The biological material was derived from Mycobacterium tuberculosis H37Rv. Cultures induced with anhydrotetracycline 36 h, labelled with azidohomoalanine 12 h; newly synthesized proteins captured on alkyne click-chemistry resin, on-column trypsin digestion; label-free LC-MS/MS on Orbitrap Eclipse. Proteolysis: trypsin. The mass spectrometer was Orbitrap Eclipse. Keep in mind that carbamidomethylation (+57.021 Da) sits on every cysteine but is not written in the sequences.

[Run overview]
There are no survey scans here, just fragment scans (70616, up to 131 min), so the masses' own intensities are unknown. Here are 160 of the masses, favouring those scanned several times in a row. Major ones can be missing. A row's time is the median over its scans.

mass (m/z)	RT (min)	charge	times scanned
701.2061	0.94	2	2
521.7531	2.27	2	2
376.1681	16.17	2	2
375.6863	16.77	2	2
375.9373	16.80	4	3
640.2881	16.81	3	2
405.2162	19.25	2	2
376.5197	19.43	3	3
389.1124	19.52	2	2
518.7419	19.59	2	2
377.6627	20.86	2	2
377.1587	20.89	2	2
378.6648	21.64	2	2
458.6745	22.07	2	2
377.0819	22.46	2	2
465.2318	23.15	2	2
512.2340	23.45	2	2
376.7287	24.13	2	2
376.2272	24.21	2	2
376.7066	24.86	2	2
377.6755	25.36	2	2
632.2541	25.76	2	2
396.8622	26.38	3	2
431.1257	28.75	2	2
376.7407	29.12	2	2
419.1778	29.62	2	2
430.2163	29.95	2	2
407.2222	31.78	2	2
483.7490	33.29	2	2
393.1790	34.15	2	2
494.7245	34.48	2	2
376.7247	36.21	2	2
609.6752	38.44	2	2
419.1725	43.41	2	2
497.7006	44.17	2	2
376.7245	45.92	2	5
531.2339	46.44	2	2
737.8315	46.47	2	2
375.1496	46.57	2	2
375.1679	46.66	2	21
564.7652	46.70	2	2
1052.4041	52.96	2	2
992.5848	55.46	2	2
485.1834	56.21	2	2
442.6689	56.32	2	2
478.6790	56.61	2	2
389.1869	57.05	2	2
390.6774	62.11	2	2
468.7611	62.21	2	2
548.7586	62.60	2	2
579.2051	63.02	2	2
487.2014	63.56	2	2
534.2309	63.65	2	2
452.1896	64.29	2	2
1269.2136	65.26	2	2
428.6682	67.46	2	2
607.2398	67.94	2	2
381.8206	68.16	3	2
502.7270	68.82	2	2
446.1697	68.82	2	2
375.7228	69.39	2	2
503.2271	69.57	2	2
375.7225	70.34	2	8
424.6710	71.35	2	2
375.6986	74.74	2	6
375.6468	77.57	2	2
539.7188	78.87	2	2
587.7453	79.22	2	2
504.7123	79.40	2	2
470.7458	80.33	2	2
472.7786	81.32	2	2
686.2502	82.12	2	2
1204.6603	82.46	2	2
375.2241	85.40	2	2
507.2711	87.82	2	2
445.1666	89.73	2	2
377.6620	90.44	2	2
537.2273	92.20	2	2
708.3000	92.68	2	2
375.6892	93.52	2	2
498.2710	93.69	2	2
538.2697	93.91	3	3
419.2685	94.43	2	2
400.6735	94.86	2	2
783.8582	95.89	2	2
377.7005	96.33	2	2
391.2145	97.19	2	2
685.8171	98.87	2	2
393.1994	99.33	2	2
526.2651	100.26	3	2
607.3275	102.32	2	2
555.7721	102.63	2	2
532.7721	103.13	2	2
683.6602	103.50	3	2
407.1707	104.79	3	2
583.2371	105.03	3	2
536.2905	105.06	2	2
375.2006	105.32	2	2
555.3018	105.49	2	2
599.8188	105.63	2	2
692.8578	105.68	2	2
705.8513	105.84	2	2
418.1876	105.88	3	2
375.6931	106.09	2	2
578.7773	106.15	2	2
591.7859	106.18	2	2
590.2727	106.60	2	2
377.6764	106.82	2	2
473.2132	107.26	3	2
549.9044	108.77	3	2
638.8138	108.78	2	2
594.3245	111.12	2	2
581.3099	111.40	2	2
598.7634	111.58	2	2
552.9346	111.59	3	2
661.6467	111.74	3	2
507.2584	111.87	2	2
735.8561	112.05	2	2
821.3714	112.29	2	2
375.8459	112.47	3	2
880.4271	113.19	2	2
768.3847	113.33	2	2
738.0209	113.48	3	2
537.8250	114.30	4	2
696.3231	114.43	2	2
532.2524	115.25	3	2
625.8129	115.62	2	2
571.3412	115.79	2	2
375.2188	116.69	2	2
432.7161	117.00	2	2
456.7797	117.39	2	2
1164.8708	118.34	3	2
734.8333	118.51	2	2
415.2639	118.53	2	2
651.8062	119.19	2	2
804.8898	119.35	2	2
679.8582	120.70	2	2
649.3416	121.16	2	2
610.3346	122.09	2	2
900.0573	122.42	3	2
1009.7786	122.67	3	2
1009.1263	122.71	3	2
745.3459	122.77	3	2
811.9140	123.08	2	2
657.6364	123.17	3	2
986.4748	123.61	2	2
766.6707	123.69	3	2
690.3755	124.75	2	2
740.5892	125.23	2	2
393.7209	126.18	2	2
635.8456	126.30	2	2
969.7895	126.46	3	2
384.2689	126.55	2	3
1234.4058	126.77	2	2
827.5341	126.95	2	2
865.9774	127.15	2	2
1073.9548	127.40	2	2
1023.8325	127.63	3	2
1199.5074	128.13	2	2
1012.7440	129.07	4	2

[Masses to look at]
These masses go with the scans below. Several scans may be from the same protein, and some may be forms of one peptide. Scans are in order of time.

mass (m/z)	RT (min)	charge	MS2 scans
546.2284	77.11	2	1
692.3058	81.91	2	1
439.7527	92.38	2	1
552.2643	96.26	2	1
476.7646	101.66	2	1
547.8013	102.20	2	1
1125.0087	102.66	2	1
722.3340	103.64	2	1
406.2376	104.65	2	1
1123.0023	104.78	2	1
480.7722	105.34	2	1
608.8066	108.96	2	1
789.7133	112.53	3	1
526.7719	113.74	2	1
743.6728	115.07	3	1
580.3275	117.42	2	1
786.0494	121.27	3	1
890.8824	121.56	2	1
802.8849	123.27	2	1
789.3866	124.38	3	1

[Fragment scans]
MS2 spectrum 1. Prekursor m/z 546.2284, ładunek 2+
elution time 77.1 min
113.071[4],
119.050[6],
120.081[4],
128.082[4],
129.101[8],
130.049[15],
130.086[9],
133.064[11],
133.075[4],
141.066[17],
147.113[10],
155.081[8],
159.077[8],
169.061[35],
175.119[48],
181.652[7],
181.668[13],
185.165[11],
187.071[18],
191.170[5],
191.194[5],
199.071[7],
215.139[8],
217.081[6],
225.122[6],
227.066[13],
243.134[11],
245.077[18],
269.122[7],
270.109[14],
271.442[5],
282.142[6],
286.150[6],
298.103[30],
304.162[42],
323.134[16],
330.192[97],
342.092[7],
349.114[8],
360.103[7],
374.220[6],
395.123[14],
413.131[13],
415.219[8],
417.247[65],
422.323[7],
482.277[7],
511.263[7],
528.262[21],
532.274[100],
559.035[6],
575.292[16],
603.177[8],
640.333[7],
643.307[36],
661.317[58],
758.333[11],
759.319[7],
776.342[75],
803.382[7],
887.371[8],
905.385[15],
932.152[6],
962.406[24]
Ions assigned: 175.119 -> y1 +R, 304.162 -> y2 +E, 417.247 -> y3 +L, 532.274 -> y4 +D, 661.317 -> y5 +E, 776.342 -> y6 +D, 905.385 -> y7 +E, 962.406 -> y8 +G, 187.071 -> b2 +EG, 286.150 -> y2-18, 643.307 -> y5-18, 758.333 -> y6-18, 759.319 -> y6-17, 887.371 -> y7-18, 169.061 -> b2-18, 298.103 -> b3-18, 413.131 -> b4-18, 159.077 -> a2, 215.139 -> int(LE-28), 217.081 -> int(ED-28), 225.122 -> int(LE-18), 227.066 -> int(ED-18), 243.134 -> int(LE), 245.077 -> int(ED), 342.092 -> int(DED-18), 360.103 -> int(DED)
Putative peptide: EGEDEDLER
Posterior probability: 99%

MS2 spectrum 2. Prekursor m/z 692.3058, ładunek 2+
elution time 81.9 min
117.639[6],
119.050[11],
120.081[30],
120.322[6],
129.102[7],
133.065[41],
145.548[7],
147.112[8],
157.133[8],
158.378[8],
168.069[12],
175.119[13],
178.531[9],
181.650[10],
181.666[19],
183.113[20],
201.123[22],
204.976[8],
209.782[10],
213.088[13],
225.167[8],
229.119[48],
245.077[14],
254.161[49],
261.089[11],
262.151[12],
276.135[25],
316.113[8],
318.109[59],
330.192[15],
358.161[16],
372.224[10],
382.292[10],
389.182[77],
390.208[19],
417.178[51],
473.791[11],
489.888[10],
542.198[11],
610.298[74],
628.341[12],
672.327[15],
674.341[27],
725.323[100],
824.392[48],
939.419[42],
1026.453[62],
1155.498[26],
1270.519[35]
Ions assigned: 175.119 -> y1 +R, 262.151 -> y2 +S, 390.208 -> y3 +Q, 610.298 -> y5 +GY, 725.323 -> y6 +D, 824.392 -> y7 +V, 939.419 -> y8 +D, 1026.453 -> y9 +S, 1155.498 -> y10 +E, 1270.519 -> y11 +D, 229.119 -> b2 +LD, 358.161 -> b3 +E, 201.123 -> a2, 245.077 -> int(DE)
Putative peptide: LDESDVDGYQSR
Posterior probability: 99%

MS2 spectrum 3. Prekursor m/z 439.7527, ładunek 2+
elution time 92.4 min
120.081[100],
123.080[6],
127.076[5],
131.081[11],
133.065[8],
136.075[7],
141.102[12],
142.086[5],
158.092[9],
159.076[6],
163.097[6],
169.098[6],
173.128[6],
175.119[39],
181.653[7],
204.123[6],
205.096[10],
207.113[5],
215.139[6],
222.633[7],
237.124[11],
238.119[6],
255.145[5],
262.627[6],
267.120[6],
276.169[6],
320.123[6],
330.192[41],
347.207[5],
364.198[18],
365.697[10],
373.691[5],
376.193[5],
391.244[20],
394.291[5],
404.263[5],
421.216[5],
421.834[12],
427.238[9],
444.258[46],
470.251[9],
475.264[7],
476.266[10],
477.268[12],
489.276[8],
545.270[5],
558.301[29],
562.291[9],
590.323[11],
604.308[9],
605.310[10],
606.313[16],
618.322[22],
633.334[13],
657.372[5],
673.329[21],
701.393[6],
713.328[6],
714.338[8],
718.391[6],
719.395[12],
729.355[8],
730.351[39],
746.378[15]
Ions assigned: none
Putative peptide: unidentified
Some peaks fit a peptide that may have been co-isolated: FGDNPATR, 2+, precursor 439.21. Ions: 175.119 -> y1, 205.096 -> b2, 276.169 -> y2, 320.123 -> b3, 444.258 -> y4, 558.301 -> y5, 673.329 -> y6, 730.351 -> y7

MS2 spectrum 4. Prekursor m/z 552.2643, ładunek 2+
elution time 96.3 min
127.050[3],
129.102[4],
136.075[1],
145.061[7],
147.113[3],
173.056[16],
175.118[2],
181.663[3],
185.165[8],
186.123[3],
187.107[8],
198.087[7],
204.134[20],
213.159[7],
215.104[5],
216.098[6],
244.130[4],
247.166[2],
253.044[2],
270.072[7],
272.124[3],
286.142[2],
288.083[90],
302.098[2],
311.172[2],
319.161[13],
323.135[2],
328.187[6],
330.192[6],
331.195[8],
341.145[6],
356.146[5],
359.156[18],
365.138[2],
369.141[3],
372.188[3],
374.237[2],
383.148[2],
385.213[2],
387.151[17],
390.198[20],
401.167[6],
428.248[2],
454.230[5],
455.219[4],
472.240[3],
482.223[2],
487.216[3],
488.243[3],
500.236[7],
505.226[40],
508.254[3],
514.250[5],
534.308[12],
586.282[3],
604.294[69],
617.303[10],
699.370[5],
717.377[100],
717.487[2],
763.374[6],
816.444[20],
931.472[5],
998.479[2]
Ions assigned: 147.113 -> y1 +K, 204.134 -> y2 +G, 319.161 -> y3 +D, 390.198 -> y4 +A, 505.226 -> y5 +D, 604.294 -> y6 +V, 717.377 -> y7 +L, 816.444 -> y8 +V, 931.472 -> y9 +D, 173.056 -> b2 +DG, 288.083 -> b3 +D, 387.151 -> b4 +V, 500.236 -> b5 +L, 129.102 -> y1-18, 186.123 -> y2-18, 187.107 -> y2-17, 372.188 -> y4-18, 487.216 -> y5-18, 586.282 -> y6-18, 699.370 -> y7-18, 270.072 -> b3-18, 369.141 -> b4-18, 482.223 -> b5-18, 145.061 -> a2, 359.156 -> a4, 472.240 -> a5, 185.165 -> int(VL-28), 213.159 -> int(VL), 215.104 -> int(DV), 272.124 -> int(GDV), 286.142 -> int(VDA), 302.098 -> int(DAD), 328.187 -> int(DVL), 401.167 -> int(VDAD)
Putative peptide: DGDVLVDADGK
Posterior probability: 99%

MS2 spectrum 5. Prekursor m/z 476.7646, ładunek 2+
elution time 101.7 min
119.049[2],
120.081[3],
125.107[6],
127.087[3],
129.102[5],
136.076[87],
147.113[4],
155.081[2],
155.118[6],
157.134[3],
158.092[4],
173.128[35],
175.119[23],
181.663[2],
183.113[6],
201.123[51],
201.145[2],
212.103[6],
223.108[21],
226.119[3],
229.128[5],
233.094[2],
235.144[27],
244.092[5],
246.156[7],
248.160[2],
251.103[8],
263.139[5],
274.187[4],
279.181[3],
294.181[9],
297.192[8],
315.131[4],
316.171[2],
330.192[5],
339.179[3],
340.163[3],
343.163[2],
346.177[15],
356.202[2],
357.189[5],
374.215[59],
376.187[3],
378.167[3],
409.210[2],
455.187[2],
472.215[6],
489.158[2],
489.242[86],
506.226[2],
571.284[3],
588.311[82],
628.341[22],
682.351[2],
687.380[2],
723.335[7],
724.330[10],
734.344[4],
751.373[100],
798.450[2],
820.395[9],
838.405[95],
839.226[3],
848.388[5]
Ions assigned: 175.119 -> y1 +R, 628.341 -> y5, 798.450 -> y7 +GI, 155.081 -> b2 +GP, 212.103 -> b3 +G, 158.092 -> y1-17, 127.087 -> a2
Putative peptide: GPGIPVQER
Posterior probability: 90%
Another precursor seems to contribute: LSYVDQAR, 2+, precursor 476.25. Ions: 201.123 -> b2, 246.156 -> y2, 374.215 -> y3, 489.242 -> y4, 588.311 -> y5, 751.373 -> y6, 838.405 -> y7

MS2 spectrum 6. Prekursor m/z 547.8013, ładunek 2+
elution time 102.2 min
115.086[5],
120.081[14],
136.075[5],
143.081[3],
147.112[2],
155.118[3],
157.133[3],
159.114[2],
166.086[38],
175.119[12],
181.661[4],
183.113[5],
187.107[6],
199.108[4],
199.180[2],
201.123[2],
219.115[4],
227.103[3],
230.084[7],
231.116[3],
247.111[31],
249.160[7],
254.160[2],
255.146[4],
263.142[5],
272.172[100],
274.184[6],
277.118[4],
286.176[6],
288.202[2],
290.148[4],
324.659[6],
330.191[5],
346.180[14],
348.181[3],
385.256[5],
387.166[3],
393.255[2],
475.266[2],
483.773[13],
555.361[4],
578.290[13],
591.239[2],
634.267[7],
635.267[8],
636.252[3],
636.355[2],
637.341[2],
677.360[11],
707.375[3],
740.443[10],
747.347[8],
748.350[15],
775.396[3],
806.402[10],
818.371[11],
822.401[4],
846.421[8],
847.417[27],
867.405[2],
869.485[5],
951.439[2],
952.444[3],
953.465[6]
Ions assigned: 175.119 -> y1 +R, 288.202 -> y2 +L, 385.256 -> y3 +P, 555.361 -> y5 +AV, 740.443 -> y7 +GQ, 869.485 -> y8 +E, 483.773 -> y9(2+) +P
Putative peptide: GAPEGQAVPLR
Posterior probability: 90%
Another precursor seems to contribute: AAFEVSQTSR, 2+, precursor 548.28. Ions: 143.081 -> b2, 290.148 -> b3, 578.290 -> y5, 677.360 -> y6, 806.402 -> y7, 953.465 -> y8

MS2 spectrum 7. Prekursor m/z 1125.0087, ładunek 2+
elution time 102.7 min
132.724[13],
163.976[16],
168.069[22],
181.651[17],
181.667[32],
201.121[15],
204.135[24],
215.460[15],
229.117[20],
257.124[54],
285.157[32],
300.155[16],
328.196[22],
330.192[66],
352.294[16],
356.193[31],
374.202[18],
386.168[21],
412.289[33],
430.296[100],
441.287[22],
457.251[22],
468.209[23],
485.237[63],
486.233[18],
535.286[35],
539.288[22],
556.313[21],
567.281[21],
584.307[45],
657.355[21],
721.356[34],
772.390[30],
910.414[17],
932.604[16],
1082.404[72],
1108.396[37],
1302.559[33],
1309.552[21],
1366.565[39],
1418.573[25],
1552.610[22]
Ions assigned: 204.135 -> y2 +GK, 535.286 -> y5 +M[+15.9949]AL, 721.356 -> y7 +GE, 1309.552 -> y12, 1366.565 -> y13 +G, 1552.610 -> y15 +AD, 229.117 -> b2 +VE, 300.155 -> b3 +A, 485.237 -> b5 +GQ, 584.307 -> b6 +V, 657.355 -> y7-64, 772.390 -> y8-64, 1302.559 -> y13-64, 468.209 -> b5-17, 567.281 -> b6-17, 201.121 -> a2, 556.313 -> a6, 257.124 -> int(AGQ), 285.157 -> int(GQV), 356.193 -> int(AGQV), 386.168 -> int(EAGQ)
Putative peptide: VEAGQVIADGPCTDDGEM[+15.9949]ALGK
Posterior probability: 90%

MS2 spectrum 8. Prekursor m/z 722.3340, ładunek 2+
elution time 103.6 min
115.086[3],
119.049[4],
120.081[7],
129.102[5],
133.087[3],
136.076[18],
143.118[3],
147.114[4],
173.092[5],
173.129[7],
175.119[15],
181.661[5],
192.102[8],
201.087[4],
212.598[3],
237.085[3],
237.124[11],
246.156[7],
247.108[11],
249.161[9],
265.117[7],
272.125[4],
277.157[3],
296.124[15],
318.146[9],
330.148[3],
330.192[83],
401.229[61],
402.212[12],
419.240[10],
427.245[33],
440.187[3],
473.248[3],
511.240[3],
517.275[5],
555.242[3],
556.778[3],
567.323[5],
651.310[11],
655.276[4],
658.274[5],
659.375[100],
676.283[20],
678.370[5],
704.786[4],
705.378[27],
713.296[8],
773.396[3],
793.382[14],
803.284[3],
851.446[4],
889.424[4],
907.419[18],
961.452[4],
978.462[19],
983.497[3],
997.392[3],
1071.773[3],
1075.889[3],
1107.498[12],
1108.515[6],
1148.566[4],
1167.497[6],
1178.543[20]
Ions assigned: 175.119 -> y1 +R, 246.156 -> y2 +A, 651.310 -> y5 +FEE, 793.382 -> y7 +AA, 907.419 -> y8 +N, 978.462 -> y9 +A, 1107.498 -> y10 +E, 1178.543 -> y11 +A, 265.117 -> b2 +YT, 889.424 -> y8-18, 247.108 -> b2-18, 318.146 -> b3-18, 237.124 -> a2, 272.125 -> int(AEA), 120.081 -> imm F, 136.076 -> imm Y
Putative peptide: YTAEANAAFEEAR isolated at M+1
Posterior probability: 99%

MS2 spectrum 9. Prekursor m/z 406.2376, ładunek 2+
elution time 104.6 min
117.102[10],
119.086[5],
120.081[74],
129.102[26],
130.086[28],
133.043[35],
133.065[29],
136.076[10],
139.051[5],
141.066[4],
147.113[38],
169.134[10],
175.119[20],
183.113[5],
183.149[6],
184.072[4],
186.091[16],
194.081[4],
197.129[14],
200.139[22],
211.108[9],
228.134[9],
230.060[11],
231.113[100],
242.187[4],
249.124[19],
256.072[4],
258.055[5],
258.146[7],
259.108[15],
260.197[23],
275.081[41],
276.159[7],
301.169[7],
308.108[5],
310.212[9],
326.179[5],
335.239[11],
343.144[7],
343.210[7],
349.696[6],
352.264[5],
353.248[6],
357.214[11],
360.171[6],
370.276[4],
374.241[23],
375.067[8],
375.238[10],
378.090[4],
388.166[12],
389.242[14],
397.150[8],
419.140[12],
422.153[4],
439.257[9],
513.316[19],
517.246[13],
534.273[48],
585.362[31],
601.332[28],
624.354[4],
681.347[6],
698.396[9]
Ions assigned: 175.119 -> y1 +R, 375.238 -> y3 +VT, 601.332 -> y5 +PE, 301.169 -> y5(2+), 349.696 -> y6(2+) +P, 183.149 -> a2
Putative peptide: LPPEVTR
Posterior probability: 90%

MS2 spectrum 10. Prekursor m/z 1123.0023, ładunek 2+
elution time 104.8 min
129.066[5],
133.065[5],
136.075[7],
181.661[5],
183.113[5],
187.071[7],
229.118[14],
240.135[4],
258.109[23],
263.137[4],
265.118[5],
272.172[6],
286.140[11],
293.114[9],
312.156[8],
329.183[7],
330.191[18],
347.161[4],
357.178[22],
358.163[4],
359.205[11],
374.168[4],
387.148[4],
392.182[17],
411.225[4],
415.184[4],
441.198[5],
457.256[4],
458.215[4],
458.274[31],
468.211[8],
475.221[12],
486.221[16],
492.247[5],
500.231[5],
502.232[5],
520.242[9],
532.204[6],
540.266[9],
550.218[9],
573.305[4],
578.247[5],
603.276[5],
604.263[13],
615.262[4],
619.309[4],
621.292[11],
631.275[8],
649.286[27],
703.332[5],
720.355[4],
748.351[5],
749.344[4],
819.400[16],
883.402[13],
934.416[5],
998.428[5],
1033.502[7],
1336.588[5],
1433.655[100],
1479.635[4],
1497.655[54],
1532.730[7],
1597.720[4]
Ions assigned: 272.172 -> y2 +PR, 359.205 -> y3 +S, 458.274 -> y4 +V, 573.305 -> y5 +D, 883.402 -> y7 +YM[+15.9949], 998.428 -> y8 +D, 1497.655 -> y13, 129.066 -> b2 +AG, 258.109 -> b3 +E, 357.178 -> b4 +V, 486.221 -> b5 +E, 649.286 -> b6 +Y, 748.351 -> b7 +V, 819.400 -> y7-64, 1033.502 -> y9-64, 1433.655 -> y13-64, 1479.635 -> y13-18, 1532.730 -> y14-64, 468.211 -> b5-18, 631.275 -> b6-18, 329.183 -> a4, 621.292 -> a6, 720.355 -> a7, 286.140 -> int(GEV), 358.163 -> int(EVE), 392.182 -> int(VEY), 415.184 -> int(GEVE), 615.262 -> int(PSSEVD), 136.075 -> imm Y
Putative peptide: AGEVEYVPSSEVDYM[+15.9949]DVSPR
Posterior probability: 99%

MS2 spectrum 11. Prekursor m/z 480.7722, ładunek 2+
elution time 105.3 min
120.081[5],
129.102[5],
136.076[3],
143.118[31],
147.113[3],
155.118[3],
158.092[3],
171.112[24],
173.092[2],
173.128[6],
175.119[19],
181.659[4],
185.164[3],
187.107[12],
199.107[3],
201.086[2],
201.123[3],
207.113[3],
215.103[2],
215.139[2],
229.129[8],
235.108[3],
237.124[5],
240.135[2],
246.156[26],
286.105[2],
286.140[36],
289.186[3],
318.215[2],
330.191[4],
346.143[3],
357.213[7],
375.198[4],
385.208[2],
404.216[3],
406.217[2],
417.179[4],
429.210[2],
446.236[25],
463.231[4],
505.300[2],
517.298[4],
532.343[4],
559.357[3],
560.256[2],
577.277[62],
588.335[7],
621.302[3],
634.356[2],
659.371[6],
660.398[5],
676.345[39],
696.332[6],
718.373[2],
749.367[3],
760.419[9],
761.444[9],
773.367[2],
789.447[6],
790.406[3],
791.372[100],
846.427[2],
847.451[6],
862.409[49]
Ions assigned: 147.113 -> y1 +K, 289.186 -> y3 +AA, 404.216 -> y4 +D, 517.298 -> y5 +L, 588.335 -> y6 +A, 659.371 -> y7 +A, 330.191 -> y7(2+), 760.419 -> y8 +T, 847.451 -> y9 +S, 201.123 -> b2 +LS, 129.102 -> y1-18, 173.128 -> a2
Putative peptide: LSTAALDAAK
Posterior probability: 90%
Another precursor seems to contribute: VADVMAEAR, 2+, precursor 481.24. Ions: 171.112 -> b2, 175.119 -> y1, 246.156 -> y2, 286.140 -> b3, 375.198 -> y3, 385.208 -> b4, 446.236 -> y4, 577.277 -> y5, 676.345 -> y6, 791.372 -> y7, 862.409 -> y8

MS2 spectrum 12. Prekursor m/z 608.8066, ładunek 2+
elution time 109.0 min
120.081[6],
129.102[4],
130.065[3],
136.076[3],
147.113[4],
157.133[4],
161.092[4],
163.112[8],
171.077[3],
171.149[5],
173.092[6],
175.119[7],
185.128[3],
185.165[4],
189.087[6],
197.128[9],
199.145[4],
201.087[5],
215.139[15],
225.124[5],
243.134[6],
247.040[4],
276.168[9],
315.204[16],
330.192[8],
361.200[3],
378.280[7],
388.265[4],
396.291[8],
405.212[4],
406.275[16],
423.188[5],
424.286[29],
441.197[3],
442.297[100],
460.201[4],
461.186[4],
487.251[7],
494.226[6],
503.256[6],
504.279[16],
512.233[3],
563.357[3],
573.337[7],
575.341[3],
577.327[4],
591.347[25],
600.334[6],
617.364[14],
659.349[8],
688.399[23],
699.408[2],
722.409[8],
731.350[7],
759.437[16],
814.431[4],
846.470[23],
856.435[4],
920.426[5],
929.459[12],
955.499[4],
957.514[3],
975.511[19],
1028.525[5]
Ions assigned: 147.113 -> y1 +K, 315.204 -> y3 +PA, 487.251 -> y5 +GD, 600.334 -> y6 +L, 699.408 -> y7 +V, 814.431 -> y8 +D, 929.459 -> y9 +D, 1028.525 -> y10 +V, 189.087 -> b2 +TS, 129.102 -> y1-18, 171.077 -> b2-18, 161.092 -> a2
Putative peptide: TSVDDVLGDPAK
Posterior probability: 90%
Another precursor seems to contribute: ELESAAIVETR, 2+, precursor 609.32. Ions: 175.119 -> y1, 243.134 -> b2, 276.168 -> y2, 405.212 -> y3, 504.279 -> y4, 617.364 -> y5, 688.399 -> y6, 759.437 -> y7, 846.470 -> y8, 975.511 -> y9

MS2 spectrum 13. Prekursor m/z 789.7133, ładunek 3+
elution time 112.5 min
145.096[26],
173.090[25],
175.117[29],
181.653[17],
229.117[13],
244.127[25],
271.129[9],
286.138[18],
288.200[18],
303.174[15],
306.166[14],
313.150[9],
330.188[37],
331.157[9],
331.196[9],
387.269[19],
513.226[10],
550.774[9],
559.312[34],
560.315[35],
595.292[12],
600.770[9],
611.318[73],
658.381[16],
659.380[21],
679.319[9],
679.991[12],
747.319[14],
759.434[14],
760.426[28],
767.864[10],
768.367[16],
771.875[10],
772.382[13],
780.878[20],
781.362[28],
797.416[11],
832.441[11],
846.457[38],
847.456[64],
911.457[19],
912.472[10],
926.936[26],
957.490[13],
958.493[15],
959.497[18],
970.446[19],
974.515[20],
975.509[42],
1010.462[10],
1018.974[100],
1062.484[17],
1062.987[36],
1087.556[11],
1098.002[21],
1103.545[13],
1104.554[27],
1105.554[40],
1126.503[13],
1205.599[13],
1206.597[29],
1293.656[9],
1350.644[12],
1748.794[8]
Ions assigned: 175.117 -> y1 +R, 611.318 -> y6, 306.166 -> y6(2+), 797.416 -> y8 +SV, 911.457 -> y9 +N, 600.770 -> y12(2+) +SSN[+0.9840], 926.936 -> y18(2+), 970.446 -> y19(2+) +S, 1018.974 -> y20(2+) +P, 1062.484 -> y21(2+) +S, 1098.002 -> y22(2+) +A, 173.090 -> b2 +TA, 244.127 -> b3 +A, 331.157 -> b4 +S, 1010.462 -> y20-17(2+), 313.150 -> b4-18, 145.096 -> a2, 1062.987 -> y21(2+) 13C
Putative peptide: TAASPSPSRPQSSSN[+0.9840]NSVPGAPNR
Posterior probability: 75%
Alternative assignments: TAASPSPSRPQ[+0.9840]SSSNNSVPGAPNR, 10%

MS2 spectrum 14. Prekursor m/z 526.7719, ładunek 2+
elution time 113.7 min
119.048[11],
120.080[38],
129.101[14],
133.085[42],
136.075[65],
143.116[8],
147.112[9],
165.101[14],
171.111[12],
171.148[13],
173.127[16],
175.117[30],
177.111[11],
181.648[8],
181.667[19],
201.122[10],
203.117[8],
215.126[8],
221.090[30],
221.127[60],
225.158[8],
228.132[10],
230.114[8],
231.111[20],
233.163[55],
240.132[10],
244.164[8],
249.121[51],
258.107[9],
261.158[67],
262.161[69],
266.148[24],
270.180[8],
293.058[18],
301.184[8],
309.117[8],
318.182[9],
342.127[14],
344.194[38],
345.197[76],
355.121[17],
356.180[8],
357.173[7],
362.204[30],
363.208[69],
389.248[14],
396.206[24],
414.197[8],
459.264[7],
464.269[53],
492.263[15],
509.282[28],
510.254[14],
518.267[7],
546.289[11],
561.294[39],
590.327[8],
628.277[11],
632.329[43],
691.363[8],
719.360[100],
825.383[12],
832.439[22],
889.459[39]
Ions assigned: 175.117 -> y1 +R, 389.248 -> y3 +IT, 561.294 -> y5 +GD, 632.329 -> y6 +A, 719.360 -> y7 +S, 832.439 -> y8 +L, 889.459 -> y9 +G, 221.090 -> b2 +YG, 357.173 -> int(AGDI), 136.075 -> imm Y
Putative peptide: YGLSAGDITR
Posterior probability: 99%

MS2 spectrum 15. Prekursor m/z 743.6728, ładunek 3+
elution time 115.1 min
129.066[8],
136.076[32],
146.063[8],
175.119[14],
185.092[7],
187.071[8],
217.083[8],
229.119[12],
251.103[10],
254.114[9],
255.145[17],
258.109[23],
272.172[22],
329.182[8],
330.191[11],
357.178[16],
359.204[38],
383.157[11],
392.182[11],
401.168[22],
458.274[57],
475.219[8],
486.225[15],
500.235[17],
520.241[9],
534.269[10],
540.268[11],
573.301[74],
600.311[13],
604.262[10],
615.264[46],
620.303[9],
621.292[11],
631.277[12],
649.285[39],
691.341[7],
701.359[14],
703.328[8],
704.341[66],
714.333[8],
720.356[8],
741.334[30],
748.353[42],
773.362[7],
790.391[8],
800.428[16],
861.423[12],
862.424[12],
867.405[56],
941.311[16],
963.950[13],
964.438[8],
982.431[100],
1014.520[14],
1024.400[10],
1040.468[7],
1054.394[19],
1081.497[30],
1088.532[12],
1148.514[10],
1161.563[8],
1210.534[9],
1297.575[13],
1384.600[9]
Compared with scan 10, this peptide measures about 15.99 Da lighter. Recurring here: that scan's b4, b5, b6, b7, y2, y3, y4 and y5. Moved by the same mass: scan 10's y7 to 867.405, y8 to 982.431.
Ions assigned: 175.119 -> y1 +R, 272.172 -> y2 +P, 359.204 -> y3 +S, 458.274 -> y4 +V, 573.301 -> y5 +D, 704.341 -> y6 +M, 867.405 -> y7 +Y, 982.431 -> y8 +D, 1081.497 -> y9 +V, 1210.534 -> y10 +E, 1297.575 -> y11 +S, 1384.600 -> y12 +S, 741.334 -> y13(2+) +P, 129.066 -> b2 +AG, 258.109 -> b3 +E, 357.178 -> b4 +V, 486.225 -> b5 +E, 649.285 -> b6 +Y, 748.353 -> b7 +V, 1148.514 -> b11, 255.145 -> y2-17, 631.277 -> b6-18, 329.182 -> a4, 621.292 -> a6, 720.356 -> a7, 185.092 -> int(PS), 187.071 -> int(GE), 217.083 -> int(SE), 229.119 -> int(EV), 392.182 -> int(VEY), 401.168 -> int(PSSE), 500.235 -> int(PSSEV), 615.264 -> int(PSSEVD), 136.076 -> imm Y
Putative peptide: AGEVEYVPSSEVDYMDVSPR
Posterior probability: 99%
Another precursor seems to contribute: GGVIM[+15.9949]DVVTPEQAR, 2+, precursor 744.38. Ions: 600.311 -> y5, 701.359 -> y6, 800.428 -> y7, 1014.520 -> y9, 1161.563 -> y10

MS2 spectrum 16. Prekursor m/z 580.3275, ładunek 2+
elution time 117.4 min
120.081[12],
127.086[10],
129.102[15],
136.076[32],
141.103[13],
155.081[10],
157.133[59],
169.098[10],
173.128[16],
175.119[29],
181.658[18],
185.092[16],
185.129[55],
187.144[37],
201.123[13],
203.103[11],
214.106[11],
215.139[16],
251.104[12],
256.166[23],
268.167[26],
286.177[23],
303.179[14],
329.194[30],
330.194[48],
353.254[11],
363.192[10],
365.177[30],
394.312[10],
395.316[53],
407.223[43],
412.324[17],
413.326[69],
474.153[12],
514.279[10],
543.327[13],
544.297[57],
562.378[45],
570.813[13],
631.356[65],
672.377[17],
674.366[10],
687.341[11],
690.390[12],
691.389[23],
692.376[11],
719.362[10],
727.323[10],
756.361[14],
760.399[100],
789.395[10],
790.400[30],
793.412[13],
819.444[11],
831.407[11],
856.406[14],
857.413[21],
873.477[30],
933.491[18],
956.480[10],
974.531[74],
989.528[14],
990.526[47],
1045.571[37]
Ions assigned: 175.119 -> y1 +R, 303.179 -> y2 +Q, 631.356 -> y5 +SQL, 760.399 -> y6 +E, 873.477 -> y7 +L, 974.531 -> y8 +T, 1045.571 -> y9 +A, 185.129 -> b2 +IA, 286.177 -> b3 +T, 514.279 -> y9-18(2+), 268.167 -> b3-18, 157.133 -> a2
Putative peptide: IATLESQLQR isolated at M+1
Posterior probability: 99%

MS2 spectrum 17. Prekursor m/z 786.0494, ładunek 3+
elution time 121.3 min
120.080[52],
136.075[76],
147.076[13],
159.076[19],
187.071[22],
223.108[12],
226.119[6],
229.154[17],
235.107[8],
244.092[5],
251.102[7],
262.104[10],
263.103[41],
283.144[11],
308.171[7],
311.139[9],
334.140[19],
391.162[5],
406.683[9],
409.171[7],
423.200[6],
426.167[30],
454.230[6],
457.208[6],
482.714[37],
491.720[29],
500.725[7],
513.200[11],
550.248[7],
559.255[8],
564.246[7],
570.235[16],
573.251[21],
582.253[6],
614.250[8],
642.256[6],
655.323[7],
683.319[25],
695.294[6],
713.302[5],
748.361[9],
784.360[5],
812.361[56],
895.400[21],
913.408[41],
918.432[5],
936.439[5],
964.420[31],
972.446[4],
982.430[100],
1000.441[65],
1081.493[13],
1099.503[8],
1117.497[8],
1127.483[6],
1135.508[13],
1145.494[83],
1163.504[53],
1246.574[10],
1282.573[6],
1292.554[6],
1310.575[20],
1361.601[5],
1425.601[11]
Ions assigned: 229.154 -> y2 +PL, 1292.554 -> b11, 695.294 -> b12(2+) +P
Putative peptide: EHADEPEVQEQPTLAPQVEPL
Posterior probability: 20%
Alternative assignments: EHADEPEVQQEPTLAPQVEPL, 10%
Another precursor seems to contribute: AVHDM[+15.9949]LETSYFDAG, 2+, precursor 786.34. Ions: 147.076 -> y2, 262.104 -> y3, 308.171 -> b3, 409.171 -> y4, 423.200 -> b4, 570.235 -> b5, 683.319 -> b6, 812.361 -> b7, 913.408 -> b8, 1000.441 -> b9, 1163.504 -> b10, 1310.575 -> b11, 1425.601 -> b12

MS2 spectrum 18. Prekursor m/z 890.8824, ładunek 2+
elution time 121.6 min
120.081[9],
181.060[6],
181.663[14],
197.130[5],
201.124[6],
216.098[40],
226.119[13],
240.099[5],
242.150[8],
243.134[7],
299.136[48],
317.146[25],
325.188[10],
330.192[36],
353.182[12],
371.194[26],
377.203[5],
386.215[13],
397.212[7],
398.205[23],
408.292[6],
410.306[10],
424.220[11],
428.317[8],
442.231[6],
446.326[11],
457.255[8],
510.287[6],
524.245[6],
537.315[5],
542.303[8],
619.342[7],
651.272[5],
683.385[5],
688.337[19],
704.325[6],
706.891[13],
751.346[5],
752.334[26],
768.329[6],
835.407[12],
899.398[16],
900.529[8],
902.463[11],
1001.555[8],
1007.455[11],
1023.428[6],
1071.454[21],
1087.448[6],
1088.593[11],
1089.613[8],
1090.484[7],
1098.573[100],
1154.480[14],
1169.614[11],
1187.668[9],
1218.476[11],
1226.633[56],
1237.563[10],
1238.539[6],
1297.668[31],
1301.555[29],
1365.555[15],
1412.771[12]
Ions assigned: 377.203 -> y3 +TEK, 524.245 -> y4 +M[+15.9949], 752.334 -> y6 +PM, 899.398 -> y7 +F, 1071.454 -> y9 +GD, 1218.476 -> y10 +M[+15.9949], 1365.555 -> y11 +F, 216.098 -> b2 +SQ, 317.146 -> b3 +T, 688.337 -> y6-64, 835.407 -> y7-64, 1007.455 -> y9-64, 1301.555 -> y11-64, 299.136 -> b3-18, 398.205 -> b4-18, 120.081 -> imm F
Putative peptide: SQTVFM[+15.9949]GDFPMM[+15.9949]TEK
Posterior probability: 90%
Alternative assignments: SQTVFM[+15.9949]GDFPM[+15.9949]MTEK, 10%
Another precursor seems to contribute: LEQLAGAPVSCIGVGPGR, 2+, precursor 890.97. Ions: 243.134 -> b2, 371.194 -> b3, 386.215 -> y4, 542.303 -> y6, 1098.573 -> y11, 1169.614 -> y12, 1226.633 -> y13, 1297.668 -> y14

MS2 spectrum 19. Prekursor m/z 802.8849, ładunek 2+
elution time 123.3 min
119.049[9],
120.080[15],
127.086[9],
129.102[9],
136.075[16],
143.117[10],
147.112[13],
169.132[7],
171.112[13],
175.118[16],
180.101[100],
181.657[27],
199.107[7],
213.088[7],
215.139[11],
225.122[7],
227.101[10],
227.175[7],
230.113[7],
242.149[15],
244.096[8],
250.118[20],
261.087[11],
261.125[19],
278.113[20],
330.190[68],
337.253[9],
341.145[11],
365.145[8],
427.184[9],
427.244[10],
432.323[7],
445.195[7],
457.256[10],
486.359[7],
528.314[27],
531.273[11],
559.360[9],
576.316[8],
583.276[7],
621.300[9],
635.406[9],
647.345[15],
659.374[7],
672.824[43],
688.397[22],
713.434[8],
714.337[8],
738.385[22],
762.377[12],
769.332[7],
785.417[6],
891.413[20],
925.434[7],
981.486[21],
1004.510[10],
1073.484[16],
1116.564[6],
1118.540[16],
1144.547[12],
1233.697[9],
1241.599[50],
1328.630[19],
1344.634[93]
Ions assigned: 147.112 -> y1 +K, 576.316 -> y5, 647.345 -> y6 +A, 762.377 -> y7 +D, 891.413 -> y8 +E, 1004.510 -> y9 +L, 1118.540 -> y10 +N, 1344.634 -> y12 +PE, 672.824 -> y12(2+), 261.125 -> b2 +IM[+15.9949], 714.337 -> b6, 129.102 -> y1-18, 330.190 -> a3, 341.145 -> int(PEN)
Putative peptide: IM[+15.9949]PENLEDAGVSWK
Posterior probability: 99%

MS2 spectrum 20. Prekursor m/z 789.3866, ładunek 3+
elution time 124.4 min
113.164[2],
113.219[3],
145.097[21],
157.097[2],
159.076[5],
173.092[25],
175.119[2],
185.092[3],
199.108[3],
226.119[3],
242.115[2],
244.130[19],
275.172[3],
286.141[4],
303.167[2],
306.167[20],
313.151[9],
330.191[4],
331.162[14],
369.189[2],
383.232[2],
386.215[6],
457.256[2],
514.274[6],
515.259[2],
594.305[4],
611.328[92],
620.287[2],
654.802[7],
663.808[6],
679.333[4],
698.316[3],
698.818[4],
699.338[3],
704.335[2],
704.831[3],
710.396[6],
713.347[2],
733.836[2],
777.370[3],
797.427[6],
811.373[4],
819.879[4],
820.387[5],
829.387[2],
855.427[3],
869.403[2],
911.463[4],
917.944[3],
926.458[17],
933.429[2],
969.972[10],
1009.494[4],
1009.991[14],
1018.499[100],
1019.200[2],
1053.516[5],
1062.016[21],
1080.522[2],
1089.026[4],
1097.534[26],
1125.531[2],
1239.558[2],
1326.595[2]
Ions assigned: 175.119 -> y1 +R, 386.215 -> y3 +PN, 457.256 -> y4 +A, 514.274 -> y5 +G, 611.328 -> y6 +P, 306.167 -> y6(2+), 710.396 -> y7 +V, 797.427 -> y8 +S, 911.463 -> y9 +N, 926.458 -> y18(2+), 969.972 -> y19(2+) +S, 1018.499 -> y20(2+) +P, 1062.016 -> y21(2+) +S, 1097.534 -> y22(2+) +A, 173.092 -> b2 +TA, 244.130 -> b3 +A, 331.162 -> b4 +S, 699.338 -> b8, 855.427 -> b9 +R, 369.189 -> y3-17, 594.305 -> y6-17, 1009.494 -> y20-18(2+), 1009.991 -> y20-17(2+), 1089.026 -> y22-17(2+), 226.119 -> b3-18, 313.151 -> b4-18, 819.879 -> b17-18(2+), 917.944 -> b19-18(2+), 145.097 -> a2, 303.167 -> a4, 157.097 -> int(SP-28), 159.076 -> int(AS), 185.092 -> int(SP), 820.387 -> b17-18(2+) 13C
Putative peptide: TAASPSPSRPQSSSNNSVPGAPNR
Posterior probability: 99%

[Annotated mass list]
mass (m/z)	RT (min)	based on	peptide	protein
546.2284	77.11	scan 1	EGEDEDLER	rpoB
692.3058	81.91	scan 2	LDESDVDGYQSR	Uncharacterized protein (A0A0E8WJJ8)
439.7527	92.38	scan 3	not assigned	-
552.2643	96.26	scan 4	DGDVLVDADGK	rpoB
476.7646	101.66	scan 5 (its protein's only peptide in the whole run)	GPGIPVQER	mprB (rests on one peptide)
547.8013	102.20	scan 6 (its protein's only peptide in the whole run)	GAPEGQAVPLR	DUF2332 domain-containing protein (I6Y4G1) (rests on one peptide)
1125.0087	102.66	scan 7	VEAGQVIADGPCTDDGEM[+15.9949]ALGK	rpoB
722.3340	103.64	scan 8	YTAEANAAFEEAR isolated at M+1	Rv2079
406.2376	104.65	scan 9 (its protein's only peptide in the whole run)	LPPEVTR	Dihydroorotate dehydrogenase (A0A066RYF5) (rests on one peptide)
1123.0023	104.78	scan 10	AGEVEYVPSSEVDYM[+15.9949]DVSPR	rpoB
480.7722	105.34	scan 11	LSTAALDAAK	purT
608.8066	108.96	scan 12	TSVDDVLGDPAK	Rv2079 (or a close relative)
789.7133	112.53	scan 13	TAASPSPSRPQSSSN[+0.9840]NSVPGAPNR (site uncertain)	rpoB
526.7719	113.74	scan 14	YGLSAGDITR	Rv2079 (or a close relative)
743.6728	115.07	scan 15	AGEVEYVPSSEVDYMDVSPR	rpoB
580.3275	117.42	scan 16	IATLESQLQR isolated at M+1	Rv2079 (or a close relative)
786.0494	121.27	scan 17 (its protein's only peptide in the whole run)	EHADEPEVQEQPTLAPQVEPL (only a guess)	Rv1410c, if the peptide is right (rests on one peptide)
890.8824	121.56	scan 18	SQTVFM[+15.9949]GDFPMM[+15.9949]TEK (site uncertain)	rpoB
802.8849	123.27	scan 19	IM[+15.9949]PENLEDAGVSWK	plcB (or a close relative)
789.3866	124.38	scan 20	TAASPSPSRPQSSSNNSVPGAPNR	rpoB

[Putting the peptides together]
- Scans 1, 4, 7, 10, 13, 15, 18 and 20: 6 peptides of DNA-directed RNA polymerase subunit beta (rpoB, P9WGY9). These scans cover residues 15-38, 149-163, 565-584, 696-717, 997-1007 and 1149-1157 of its 1178 residues.
- Scans 8, 12, 14 and 16: 4 peptides of Uncharacterized protein Rv2079 (Rv2079, P9WLK7). These scans cover residues 47-59, 120-129 and 290-311 of its 656 residues. 3 of the peptides could also come from a close relative.